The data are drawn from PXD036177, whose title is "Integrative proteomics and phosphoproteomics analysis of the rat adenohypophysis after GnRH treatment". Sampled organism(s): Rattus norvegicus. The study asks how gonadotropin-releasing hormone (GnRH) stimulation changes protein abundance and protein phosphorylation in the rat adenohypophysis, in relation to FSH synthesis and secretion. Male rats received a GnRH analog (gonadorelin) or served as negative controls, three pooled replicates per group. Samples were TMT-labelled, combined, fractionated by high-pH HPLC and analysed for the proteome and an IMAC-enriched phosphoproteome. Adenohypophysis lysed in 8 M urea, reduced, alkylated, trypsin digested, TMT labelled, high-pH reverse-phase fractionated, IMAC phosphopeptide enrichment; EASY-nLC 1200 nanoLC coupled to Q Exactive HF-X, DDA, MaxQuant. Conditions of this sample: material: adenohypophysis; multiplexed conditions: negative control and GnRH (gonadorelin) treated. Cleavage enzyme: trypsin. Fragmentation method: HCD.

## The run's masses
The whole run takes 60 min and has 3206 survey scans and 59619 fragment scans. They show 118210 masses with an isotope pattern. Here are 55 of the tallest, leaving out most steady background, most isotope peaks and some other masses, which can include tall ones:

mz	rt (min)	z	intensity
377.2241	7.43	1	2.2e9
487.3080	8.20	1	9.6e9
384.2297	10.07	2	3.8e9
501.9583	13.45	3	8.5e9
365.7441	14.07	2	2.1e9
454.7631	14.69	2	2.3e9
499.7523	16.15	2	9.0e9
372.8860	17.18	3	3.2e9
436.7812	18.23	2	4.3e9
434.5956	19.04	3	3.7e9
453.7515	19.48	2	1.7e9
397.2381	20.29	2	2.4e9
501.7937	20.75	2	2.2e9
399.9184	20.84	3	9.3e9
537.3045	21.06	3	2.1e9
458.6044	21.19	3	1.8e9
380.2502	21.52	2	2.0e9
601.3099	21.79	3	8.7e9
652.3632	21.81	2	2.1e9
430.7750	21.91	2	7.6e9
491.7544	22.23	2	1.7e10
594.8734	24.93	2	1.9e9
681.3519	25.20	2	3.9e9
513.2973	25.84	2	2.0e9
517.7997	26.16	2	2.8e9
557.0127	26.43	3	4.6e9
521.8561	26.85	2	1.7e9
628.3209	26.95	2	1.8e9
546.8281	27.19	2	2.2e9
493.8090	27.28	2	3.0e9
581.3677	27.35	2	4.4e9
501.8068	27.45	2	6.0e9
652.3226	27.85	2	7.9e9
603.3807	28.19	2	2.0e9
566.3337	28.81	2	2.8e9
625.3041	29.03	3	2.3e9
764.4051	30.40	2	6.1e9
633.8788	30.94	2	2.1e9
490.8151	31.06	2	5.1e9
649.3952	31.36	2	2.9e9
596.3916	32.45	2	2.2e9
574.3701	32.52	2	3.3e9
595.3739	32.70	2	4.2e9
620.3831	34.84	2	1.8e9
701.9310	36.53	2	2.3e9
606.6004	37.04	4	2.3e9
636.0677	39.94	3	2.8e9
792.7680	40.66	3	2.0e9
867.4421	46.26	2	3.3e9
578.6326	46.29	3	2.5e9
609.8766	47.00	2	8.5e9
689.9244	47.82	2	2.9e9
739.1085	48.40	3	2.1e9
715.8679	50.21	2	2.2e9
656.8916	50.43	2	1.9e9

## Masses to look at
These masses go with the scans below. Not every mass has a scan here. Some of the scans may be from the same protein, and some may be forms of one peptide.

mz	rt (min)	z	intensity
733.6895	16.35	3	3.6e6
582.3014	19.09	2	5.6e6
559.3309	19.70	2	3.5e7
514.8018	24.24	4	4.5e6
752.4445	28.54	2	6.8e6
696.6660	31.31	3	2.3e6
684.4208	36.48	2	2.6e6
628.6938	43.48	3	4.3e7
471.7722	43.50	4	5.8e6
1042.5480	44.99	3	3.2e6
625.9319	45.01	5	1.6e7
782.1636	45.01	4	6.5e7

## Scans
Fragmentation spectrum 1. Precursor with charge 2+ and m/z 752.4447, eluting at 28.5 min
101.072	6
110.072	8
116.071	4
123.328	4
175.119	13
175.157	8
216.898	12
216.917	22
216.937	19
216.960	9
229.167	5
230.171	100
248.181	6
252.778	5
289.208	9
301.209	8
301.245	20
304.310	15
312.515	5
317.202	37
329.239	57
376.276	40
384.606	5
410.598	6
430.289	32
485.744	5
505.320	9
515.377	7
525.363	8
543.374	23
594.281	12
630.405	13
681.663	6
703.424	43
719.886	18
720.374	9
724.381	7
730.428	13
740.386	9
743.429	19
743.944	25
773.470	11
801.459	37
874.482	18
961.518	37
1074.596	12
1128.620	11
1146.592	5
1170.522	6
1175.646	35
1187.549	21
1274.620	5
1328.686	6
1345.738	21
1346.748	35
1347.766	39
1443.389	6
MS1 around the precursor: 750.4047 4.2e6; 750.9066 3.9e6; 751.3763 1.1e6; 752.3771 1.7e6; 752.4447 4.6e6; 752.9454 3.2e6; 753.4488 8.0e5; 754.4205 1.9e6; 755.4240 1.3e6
Assignments:
230.171	whole tag
301.245	a1+
329.239	b1+
376.276	y1+
430.289	b2+
505.320	y2+
515.377	a3+
525.363	b3-H2O+
543.374	b3+
630.405	b4+
703.424	y4+
743.429	precursor-H2O++
743.944	precursor-NH3++
773.470	a6+
801.459	b6+
874.482	y6+
961.518	y7+
1074.596	y8+
1128.620	b9+
1175.646	y9+
Possible identities:
- [TMT6plex]-VTISGNPTEK[TMT6plex] - almost certain

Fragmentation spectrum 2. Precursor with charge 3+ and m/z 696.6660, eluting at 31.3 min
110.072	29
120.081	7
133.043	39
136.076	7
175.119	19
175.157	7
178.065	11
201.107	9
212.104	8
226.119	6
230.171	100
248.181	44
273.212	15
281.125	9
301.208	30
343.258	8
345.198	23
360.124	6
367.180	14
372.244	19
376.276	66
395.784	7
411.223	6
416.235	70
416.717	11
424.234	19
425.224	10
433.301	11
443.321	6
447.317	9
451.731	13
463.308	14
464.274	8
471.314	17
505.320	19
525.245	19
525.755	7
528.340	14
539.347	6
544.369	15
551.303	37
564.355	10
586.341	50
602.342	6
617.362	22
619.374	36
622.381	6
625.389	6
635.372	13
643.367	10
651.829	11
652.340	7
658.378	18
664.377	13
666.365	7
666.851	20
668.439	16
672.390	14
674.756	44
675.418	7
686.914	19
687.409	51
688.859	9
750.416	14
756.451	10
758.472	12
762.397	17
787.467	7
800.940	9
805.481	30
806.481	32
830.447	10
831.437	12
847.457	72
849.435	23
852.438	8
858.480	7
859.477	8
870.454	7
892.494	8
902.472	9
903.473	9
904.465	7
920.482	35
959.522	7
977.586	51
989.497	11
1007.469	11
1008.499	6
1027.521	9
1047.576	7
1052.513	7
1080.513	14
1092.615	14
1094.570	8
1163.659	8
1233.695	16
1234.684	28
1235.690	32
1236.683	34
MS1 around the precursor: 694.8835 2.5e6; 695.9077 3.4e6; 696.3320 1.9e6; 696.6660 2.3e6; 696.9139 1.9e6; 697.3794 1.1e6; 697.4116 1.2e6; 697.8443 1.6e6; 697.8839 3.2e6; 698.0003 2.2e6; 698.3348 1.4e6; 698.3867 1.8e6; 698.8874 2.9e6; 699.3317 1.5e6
Assignments:
120.081	immonium F
133.043	immonium C(cam)
230.171	whole tag
376.276	y1+
424.234	y5++
464.274	b2+
505.320	y2+
551.303	b3+
602.342	y3-NH3+
750.416	y4+
762.397	b5+
847.457	y5+
849.435	b6+
902.472	b7-H2O+
903.473	b7-H2O+ isotope
920.482	b7+
1007.469	y6+
1052.513	a8+
1080.513	b8+
Possible identities:
- [TMT6plex]-SFSPNSAC[Carbamidomethyl]C[Carbamidomethyl]PMNEK[TMT6plex] selected as M+1 - almost certain

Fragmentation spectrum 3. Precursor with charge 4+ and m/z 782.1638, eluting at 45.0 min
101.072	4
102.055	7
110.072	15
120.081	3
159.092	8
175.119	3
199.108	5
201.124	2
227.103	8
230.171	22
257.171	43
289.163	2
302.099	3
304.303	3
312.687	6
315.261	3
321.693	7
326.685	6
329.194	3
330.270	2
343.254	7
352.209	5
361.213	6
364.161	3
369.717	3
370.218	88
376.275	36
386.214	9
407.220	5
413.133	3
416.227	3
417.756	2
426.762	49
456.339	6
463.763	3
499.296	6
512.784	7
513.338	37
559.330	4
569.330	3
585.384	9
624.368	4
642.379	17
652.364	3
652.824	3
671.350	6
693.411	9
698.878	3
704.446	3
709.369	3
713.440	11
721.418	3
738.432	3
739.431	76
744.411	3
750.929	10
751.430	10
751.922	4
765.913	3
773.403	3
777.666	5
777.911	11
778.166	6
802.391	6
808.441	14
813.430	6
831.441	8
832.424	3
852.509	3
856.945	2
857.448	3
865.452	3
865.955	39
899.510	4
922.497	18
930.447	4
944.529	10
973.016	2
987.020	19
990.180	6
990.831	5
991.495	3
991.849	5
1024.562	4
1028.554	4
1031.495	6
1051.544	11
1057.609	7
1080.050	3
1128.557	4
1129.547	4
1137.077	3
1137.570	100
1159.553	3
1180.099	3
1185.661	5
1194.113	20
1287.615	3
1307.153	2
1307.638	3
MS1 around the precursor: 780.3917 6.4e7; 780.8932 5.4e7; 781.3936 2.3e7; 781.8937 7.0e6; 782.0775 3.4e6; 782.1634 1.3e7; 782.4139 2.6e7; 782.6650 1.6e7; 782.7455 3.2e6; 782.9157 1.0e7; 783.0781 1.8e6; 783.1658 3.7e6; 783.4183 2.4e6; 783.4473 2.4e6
Assignments:
101.072	immonium Q
102.055	immonium E
110.072	immonium H
159.092	immonium W
199.108	int. PE-CO
227.103	int. PE
230.171	whole tag
257.171	y2++
302.099	int. EGD
312.687	y3-H2O++
315.261	a1+
321.693	y3++
343.254	b1+
361.213	y4-H2O++
364.161	int. PEH
370.218	y4++
376.275	y1+
417.756	y5-H2O++
426.762	y5++
456.339	b2+
512.784	y7++
513.338	y2+
585.384	b3+
624.368	y3-H2O+
642.379	y3+
693.411	b7++
713.440	b4+
721.418	y4-H2O+
739.431	y4+
750.929	b8++
751.430	b8++ isotope
777.666	precursor-H2O++++
777.911	precursor-NH3++++
778.166	precursor-NH3++++ isotope
808.441	b9++
852.509	y5+
856.945	b10-H2O++
857.448	b10-NH3++
865.955	b10++
899.510	b5+
922.497	b11++
987.020	b12++
1024.562	y7+
1028.554	b6+
1051.544	b13++
1080.050	b14++
1128.557	b15-H2O++
1137.570	b15++
1194.113	b16++
1307.153	b18++
Possible identities:
- [TMT6plex]-LLEQWEK[TMT6plex]DDDIEEGDLPEHK[TMT6plex] - almost certain

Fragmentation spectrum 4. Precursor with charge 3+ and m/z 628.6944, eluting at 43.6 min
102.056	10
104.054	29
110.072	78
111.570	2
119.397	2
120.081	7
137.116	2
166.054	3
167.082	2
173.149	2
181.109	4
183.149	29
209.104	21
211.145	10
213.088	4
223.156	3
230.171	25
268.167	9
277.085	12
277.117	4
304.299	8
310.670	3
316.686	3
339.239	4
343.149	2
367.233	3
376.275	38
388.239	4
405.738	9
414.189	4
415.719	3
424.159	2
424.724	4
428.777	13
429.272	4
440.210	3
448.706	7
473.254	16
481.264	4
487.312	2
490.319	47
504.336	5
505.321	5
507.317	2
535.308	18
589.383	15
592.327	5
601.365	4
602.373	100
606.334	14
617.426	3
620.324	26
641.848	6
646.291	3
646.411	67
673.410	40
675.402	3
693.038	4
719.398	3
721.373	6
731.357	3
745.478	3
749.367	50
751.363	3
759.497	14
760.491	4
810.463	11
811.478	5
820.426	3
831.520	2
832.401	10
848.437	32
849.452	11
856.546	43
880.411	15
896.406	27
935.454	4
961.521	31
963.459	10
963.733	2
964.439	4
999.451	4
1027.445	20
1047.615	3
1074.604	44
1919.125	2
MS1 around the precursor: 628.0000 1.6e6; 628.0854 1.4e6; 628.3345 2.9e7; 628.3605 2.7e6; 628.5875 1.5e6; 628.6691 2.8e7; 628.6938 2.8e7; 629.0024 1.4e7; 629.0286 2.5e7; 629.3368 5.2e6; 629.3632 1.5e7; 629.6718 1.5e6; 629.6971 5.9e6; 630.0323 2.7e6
Assignments:
102.056	immonium E
110.072	immonium H
120.081	immonium F
230.171	whole tag
376.275	y1+
388.239	b2+
405.738	y5++
487.312	y2-H2O+
505.321	y2+
507.317	a3+
535.308	b3+
602.373	y3+
606.334	b9++
641.848	b10++
673.410	y4+
719.398	b5+
810.463	y5+
848.437	b6+
961.521	b7+
1074.604	b8+
Possible identities:
- [TMT6plex]-SAFPSELLHAPEK[TMT6plex] - almost certain

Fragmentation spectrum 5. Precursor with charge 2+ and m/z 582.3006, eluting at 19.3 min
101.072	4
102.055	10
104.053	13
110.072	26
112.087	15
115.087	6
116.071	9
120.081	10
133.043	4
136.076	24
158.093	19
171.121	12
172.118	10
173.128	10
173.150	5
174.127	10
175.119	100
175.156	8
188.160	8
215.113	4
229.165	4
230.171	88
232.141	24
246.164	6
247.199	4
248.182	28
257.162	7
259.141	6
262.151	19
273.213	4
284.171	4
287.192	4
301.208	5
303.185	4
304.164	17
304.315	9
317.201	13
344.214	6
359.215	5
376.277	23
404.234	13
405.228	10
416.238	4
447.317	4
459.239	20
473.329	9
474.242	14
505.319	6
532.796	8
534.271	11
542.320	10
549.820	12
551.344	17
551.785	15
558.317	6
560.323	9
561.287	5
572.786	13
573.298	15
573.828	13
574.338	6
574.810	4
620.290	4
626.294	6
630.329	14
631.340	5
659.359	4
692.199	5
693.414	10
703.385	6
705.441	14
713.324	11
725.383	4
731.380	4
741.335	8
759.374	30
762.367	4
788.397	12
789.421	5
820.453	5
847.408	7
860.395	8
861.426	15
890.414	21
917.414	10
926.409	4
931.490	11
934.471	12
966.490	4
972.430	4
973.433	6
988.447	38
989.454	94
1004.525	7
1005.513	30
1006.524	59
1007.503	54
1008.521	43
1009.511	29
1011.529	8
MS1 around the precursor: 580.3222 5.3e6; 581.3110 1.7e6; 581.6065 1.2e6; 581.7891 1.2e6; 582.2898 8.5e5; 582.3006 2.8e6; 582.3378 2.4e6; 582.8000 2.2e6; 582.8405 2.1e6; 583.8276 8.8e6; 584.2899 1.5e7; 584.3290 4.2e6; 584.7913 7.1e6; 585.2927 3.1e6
Assignments:
102.055	immonium E
104.053	immonium M
112.087	immonium R-NH3
158.093	y1-NH3+
175.119	y1+
230.171	whole tag
257.162	y2-NH3+
317.201	b1+
404.234	b2+
405.228	y3+
534.271	y4+
573.298	precursor-H2O++
630.329	b4+
731.380	a5+
759.374	b5+
847.408	y7+
890.414	b6+
Possible identities:
- [TMT6plex]-SSPEEMVR - almost certain

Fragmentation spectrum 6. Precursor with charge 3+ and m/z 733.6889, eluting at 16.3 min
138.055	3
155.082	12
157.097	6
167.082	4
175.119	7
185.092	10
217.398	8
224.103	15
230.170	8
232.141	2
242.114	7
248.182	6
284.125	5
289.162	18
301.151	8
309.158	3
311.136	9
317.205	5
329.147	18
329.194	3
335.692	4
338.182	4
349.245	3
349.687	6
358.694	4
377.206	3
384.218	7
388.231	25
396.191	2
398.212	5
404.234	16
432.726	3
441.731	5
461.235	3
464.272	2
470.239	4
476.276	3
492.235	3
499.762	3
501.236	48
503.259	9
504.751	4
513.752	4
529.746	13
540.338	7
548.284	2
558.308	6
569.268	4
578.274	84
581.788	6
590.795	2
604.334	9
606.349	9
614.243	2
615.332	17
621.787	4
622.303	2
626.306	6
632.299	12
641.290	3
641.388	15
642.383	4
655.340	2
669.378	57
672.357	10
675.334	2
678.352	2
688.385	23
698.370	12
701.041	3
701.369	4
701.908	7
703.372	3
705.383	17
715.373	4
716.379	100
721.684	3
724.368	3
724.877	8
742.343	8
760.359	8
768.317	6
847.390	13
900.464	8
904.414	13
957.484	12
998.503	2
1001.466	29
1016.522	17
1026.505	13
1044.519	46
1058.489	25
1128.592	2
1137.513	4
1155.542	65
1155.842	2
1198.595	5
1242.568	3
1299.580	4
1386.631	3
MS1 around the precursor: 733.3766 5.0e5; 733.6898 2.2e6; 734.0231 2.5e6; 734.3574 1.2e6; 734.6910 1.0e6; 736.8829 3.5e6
Assignments:
155.082	int. PG
157.097	int. VG
167.082	int. SP-H2O
175.119	y1+
185.092	int. SP
224.103	int. SPG-H2O
230.170	whole tag
232.141	y2+
242.114	int. SPG
289.162	y3+
309.158	int. PGPG
317.205	b1+
329.147	int. PSGS
388.231	y4+
396.191	int. PGPGS
404.234	b2+
492.235	y10-H2O++
501.236	y10++
503.259	y5+
529.746	y11++
558.308	b4+
569.268	y12-H2O++
578.274	y12++
614.243	int. PGSQED
615.332	b5+
621.787	y13++
632.299	y6+
641.290	y14-H2O++
688.385	a6+
698.370	b6-H2O+
716.379	b6+
742.343	y16++
760.359	y7+
847.390	y8+
900.464	b8+
904.414	y9+
957.484	b9+
1001.466	y10+
1016.522	a10+
1026.505	b10-H2O+
1044.519	b10+
1058.489	y11+
1155.542	y12+
1198.595	b12+
1242.568	y13+
1386.631	y15+
Possible identities:
- [TMT6plex]-SSPGGTPSGSPGPGSQEDVGGR - almost certain

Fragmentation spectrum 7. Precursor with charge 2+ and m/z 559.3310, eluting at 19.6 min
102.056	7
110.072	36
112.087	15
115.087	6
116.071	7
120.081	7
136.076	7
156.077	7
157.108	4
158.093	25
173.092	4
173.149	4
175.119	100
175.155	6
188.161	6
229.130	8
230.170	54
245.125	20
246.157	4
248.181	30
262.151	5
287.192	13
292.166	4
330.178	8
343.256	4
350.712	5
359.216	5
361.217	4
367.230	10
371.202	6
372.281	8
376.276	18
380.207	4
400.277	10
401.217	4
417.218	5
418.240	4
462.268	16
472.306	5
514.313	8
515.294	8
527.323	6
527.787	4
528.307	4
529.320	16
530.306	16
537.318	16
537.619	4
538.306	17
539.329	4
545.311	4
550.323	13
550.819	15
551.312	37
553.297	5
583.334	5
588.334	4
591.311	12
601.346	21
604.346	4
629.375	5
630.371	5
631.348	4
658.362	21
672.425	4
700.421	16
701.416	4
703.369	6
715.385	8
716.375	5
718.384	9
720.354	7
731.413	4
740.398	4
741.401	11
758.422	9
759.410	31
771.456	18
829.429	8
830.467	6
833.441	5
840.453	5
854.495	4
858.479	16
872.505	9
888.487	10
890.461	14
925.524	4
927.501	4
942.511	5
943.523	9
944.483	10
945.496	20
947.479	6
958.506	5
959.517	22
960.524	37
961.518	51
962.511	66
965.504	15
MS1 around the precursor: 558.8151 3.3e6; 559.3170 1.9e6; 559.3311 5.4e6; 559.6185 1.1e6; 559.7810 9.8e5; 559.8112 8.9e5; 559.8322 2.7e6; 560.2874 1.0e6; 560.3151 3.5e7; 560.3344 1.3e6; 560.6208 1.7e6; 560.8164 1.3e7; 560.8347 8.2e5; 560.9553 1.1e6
Assignments:
112.087	immonium R-NH3
157.108	y1-H2O+
158.093	y1-NH3+
175.119	y1+
229.130	y2-NH3+
230.170	whole tag
246.157	y2+
287.192	b1+
330.178	y3-NH3+
372.281	a2+
400.277	b2+
401.217	y4-NH3+
418.240	y4+
514.313	b3+
550.323	precursor-H2O++
550.819	precursor-NH3++
583.334	b4-H2O+
601.346	b4+
604.346	y6+
672.425	a5+
700.421	b5+
718.384	y7+
771.456	b6+
854.495	b7-H2O+
872.505	b7+
925.524	b8-H2O+
Possible identities:
- [TMT6plex]-GLNSVATAR - almost certain

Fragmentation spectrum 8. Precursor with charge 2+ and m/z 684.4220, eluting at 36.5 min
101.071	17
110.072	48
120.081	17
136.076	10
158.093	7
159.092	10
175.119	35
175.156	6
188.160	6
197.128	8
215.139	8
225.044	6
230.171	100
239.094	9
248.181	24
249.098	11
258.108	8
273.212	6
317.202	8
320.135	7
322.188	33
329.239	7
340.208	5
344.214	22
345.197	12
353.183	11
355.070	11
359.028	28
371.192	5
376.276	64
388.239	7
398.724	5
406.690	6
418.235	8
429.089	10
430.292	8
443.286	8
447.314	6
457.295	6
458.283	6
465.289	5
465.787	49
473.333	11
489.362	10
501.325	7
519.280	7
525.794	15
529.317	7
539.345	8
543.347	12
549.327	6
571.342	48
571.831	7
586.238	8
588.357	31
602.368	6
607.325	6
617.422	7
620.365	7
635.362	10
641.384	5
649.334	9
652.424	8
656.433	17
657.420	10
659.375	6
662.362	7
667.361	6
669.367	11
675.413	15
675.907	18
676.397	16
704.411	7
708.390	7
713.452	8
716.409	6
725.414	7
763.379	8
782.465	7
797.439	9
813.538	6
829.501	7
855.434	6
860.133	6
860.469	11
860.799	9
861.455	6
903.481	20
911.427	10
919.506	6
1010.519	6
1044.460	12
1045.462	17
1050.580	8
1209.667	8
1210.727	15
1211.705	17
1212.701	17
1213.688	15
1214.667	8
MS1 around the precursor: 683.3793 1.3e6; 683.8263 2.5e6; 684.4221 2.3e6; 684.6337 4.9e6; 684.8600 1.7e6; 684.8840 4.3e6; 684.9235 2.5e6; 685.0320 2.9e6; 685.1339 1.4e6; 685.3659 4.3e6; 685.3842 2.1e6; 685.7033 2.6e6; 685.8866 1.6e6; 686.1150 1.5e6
Assignments:
136.076	immonium Y
230.171	whole tag
317.202	b1+
376.276	y1+
388.239	b2+
473.333	a3+
501.325	b3+
539.345	y2+
602.368	b4+
652.424	y3+
675.413	precursor-H2O++
675.907	precursor-NH3++
716.409	b5+
829.501	b6+
Possible identities:
- [TMT6plex]-SALTNIYK[TMT6plex] - highly likely

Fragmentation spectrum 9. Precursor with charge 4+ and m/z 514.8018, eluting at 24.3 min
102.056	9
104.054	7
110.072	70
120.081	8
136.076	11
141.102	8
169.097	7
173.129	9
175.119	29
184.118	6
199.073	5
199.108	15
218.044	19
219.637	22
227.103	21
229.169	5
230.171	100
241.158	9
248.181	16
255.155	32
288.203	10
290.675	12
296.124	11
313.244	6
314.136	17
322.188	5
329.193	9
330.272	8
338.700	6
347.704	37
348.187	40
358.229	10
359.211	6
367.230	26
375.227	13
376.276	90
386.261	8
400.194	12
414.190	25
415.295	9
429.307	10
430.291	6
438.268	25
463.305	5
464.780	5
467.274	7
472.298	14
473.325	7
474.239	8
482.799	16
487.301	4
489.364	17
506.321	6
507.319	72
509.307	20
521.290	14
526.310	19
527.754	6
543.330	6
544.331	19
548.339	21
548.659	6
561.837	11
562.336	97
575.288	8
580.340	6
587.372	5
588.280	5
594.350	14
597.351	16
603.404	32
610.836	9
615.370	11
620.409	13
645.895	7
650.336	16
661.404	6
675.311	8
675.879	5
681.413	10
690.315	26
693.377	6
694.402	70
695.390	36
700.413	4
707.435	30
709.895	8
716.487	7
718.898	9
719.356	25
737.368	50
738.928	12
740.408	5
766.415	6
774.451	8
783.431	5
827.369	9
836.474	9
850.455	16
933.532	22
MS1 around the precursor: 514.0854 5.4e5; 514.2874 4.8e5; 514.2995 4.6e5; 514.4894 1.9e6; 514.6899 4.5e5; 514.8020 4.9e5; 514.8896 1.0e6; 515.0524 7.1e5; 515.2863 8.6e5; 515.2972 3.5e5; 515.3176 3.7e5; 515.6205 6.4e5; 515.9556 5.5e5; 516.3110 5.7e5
Assignments:
102.056	immonium E
104.054	immonium M
110.072	immonium H
184.118	b1++
219.637	b2++
230.171	whole tag
255.155	b3++
290.675	b4++
296.124	int. PES-H2O
314.136	int. PES
348.187	b5++
367.230	b1+
375.227	b7+++
376.276	y1+
438.268	b2+
467.274	y6++
507.319	y2+
509.307	b3+
544.331	int. DAK[TMT6plex]
562.336	b7++
580.340	b4+
615.370	int. ADAK[TMT6plex]
620.409	y3+
645.895	y7++
681.413	y8++
707.435	y4+
709.895	b10-H2O++
718.898	b10++
738.928	y9++
766.415	b6+
774.451	y10++
836.474	y5+
933.532	y6+
Possible identities:
- [TMT6plex]-HAAADAK[TMT6plex]PESLMK[TMT6plex] - almost certain

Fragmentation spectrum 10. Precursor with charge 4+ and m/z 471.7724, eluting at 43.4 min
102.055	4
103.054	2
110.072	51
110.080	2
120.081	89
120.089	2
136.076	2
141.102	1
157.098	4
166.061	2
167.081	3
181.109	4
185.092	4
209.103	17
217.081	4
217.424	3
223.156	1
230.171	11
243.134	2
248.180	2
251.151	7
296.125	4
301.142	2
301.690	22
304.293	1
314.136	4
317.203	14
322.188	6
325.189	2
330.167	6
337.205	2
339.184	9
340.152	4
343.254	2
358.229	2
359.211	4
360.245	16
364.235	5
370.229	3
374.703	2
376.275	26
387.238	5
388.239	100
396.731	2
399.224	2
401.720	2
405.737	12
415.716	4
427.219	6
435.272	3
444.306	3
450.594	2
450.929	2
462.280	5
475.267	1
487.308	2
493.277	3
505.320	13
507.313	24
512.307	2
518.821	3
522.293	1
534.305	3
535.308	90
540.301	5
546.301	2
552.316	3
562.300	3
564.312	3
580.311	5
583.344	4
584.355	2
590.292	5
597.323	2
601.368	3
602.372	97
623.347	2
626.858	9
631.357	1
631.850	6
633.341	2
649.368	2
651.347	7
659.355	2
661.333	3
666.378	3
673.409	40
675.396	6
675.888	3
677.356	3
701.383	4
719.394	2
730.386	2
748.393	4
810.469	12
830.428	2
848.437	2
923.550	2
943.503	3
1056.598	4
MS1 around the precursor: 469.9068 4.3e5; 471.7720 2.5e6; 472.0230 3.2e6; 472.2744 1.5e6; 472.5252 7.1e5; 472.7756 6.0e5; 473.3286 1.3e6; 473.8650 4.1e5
Same neutral mass as scan 4, at another charge and at about the same time. Recurring here: that scan's b5+, b6+, y1+, y2+, y3+, y4+, y5+ and y5++.
Assignments:
102.055	immonium E
110.072	immonium H
120.081	immonium F
157.098	int. PS-CO
167.081	int. PS-H2O
181.109	int. HA-CO
185.092	int. PS
209.103	int. HA
217.081	int. SE
223.156	int. LH-CO
230.171	whole tag
243.134	int. EL
251.151	int. LH
296.125	int. PSE-H2O
301.690	y3++
314.136	int. PSE
317.203	b1+
322.188	int. LHA
330.167	int. SEL
337.205	y4++
360.245	a2+
364.235	int. LLH
370.229	b2-H2O+
376.275	y1+
388.239	b2+
396.731	y5-H2O++
405.737	y5++
427.219	int. PSEL
435.272	int. LLHA
450.594	y10+++
450.929	y10+++ isotope
462.280	y6++
487.308	y2-H2O+
493.277	int. ELLH
505.320	y2+
507.313	a3+
518.821	y7++
535.308	b3+
540.301	int. PSELL
583.344	y8++
602.372	y3+
626.858	y9++
666.378	y10-H2O++
673.409	y4+
701.383	b5-H2O+
719.394	b5+
810.469	y5+
830.428	b6-H2O+
848.437	b6+
923.550	y6+
943.503	b7-H2O+
1056.598	b8-H2O+
Possible identities:
- [TMT6plex]-SAFPSELLHAPEK[TMT6plex] - almost certain

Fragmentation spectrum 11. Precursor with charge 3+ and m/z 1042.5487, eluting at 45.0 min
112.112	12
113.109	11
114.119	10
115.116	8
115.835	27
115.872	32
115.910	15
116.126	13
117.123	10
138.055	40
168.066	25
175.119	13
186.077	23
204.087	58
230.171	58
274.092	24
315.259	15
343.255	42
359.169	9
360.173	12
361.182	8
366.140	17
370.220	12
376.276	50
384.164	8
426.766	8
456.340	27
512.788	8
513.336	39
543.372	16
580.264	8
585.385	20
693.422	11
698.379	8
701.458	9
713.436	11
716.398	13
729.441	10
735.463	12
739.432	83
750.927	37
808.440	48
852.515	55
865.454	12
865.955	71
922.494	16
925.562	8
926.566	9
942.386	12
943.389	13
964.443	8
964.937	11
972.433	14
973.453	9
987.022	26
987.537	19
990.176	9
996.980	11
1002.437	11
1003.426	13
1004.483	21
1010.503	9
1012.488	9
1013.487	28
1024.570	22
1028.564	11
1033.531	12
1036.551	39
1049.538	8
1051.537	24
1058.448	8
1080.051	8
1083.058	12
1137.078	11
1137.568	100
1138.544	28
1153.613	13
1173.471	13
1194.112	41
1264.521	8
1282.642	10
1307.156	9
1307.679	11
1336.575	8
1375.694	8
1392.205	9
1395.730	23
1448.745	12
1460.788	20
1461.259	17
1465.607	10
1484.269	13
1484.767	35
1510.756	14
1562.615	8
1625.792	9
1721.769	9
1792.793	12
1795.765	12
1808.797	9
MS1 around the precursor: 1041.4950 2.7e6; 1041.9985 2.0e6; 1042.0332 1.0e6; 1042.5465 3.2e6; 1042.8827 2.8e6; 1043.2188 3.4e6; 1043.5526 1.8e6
The same neutral mass as scan 3, in a different charge state and at about the same time. Shared peaks include scan 3's y1+, y2+, y4+, y4++, y5+, y5++, y7+ and y7++.
Assignments:
230.171	whole tag
315.259	a1+
343.255	b1+
370.220	y4++
376.276	y1+
426.766	y5++
456.340	b2+
512.788	y7++
513.336	y2+
585.385	b3+
693.422	b7++
698.379	y10++
713.436	b4+
739.432	y4+
750.927	b8++
808.440	b9++
852.515	y5+
865.955	b10++
922.494	b11++
987.022	b12++
1024.570	y7+
1028.564	b6+
1036.551	precursor-H2O+++
1049.538	y14++
1051.537	b13++
1080.051	b14++
1137.568	b15++
1153.613	y8+
1194.112	b16++
1282.642	y9+
1307.156	b18++
1375.694	b19++
1392.205	y19++
1395.730	y10+
1510.756	y11+
1625.792	y12+
Possible identities:
- [TMT6plex]-LLEQWEK[TMT6plex]DDDIEEGDLPEHK[TMT6plex] - almost certain

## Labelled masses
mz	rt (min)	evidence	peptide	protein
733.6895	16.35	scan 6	[TMT6plex]-SSPGGTPSGSPGPGSQEDVGGR	Mtcl1
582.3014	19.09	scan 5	[TMT6plex]-SSPEEMVR	Casp8
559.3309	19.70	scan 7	[TMT6plex]-GLNSVATAR	Ephx1
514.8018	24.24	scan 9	[TMT6plex]-HAAADAK[TMT6plex]PESLMK[TMT6plex]	Ift81
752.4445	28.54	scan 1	[TMT6plex]-VTISGNPTEK[TMT6plex]	Mesd
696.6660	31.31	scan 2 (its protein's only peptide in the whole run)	[TMT6plex]-SFSPNSAC[Carbamidomethyl]C[Carbamidomethyl]PMNEK[TMT6plex] selected as M+1	Aox3 (rests on one peptide)
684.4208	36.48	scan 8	[TMT6plex]-SALTNIYK[TMT6plex]	Vps13d
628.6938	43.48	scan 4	[TMT6plex]-SAFPSELLHAPEK[TMT6plex]	Ephx1
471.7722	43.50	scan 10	[TMT6plex]-SAFPSELLHAPEK[TMT6plex]	Ephx1
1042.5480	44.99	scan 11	[TMT6plex]-LLEQWEK[TMT6plex]DDDIEEGDLPEHK[TMT6plex]	Mesd
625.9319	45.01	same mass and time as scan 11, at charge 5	[TMT6plex]-LLEQWEK[TMT6plex]DDDIEEGDLPEHK[TMT6plex]	Mesd
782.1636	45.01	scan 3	[TMT6plex]-LLEQWEK[TMT6plex]DDDIEEGDLPEHK[TMT6plex]	Mesd

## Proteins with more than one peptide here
- Scans 1, 3 and 11: 2 peptides of LRP chaperone MESD (Mesd, Q5U2R7). These scans cover residues 57-76 and 109-118 of its 224 residues.
- Scans 4, 7 and 10: 2 peptides of Epoxide hydrolase 1 (Ephx1, P07687). These scans cover residues 198-206 and 399-411 of its 455 residues.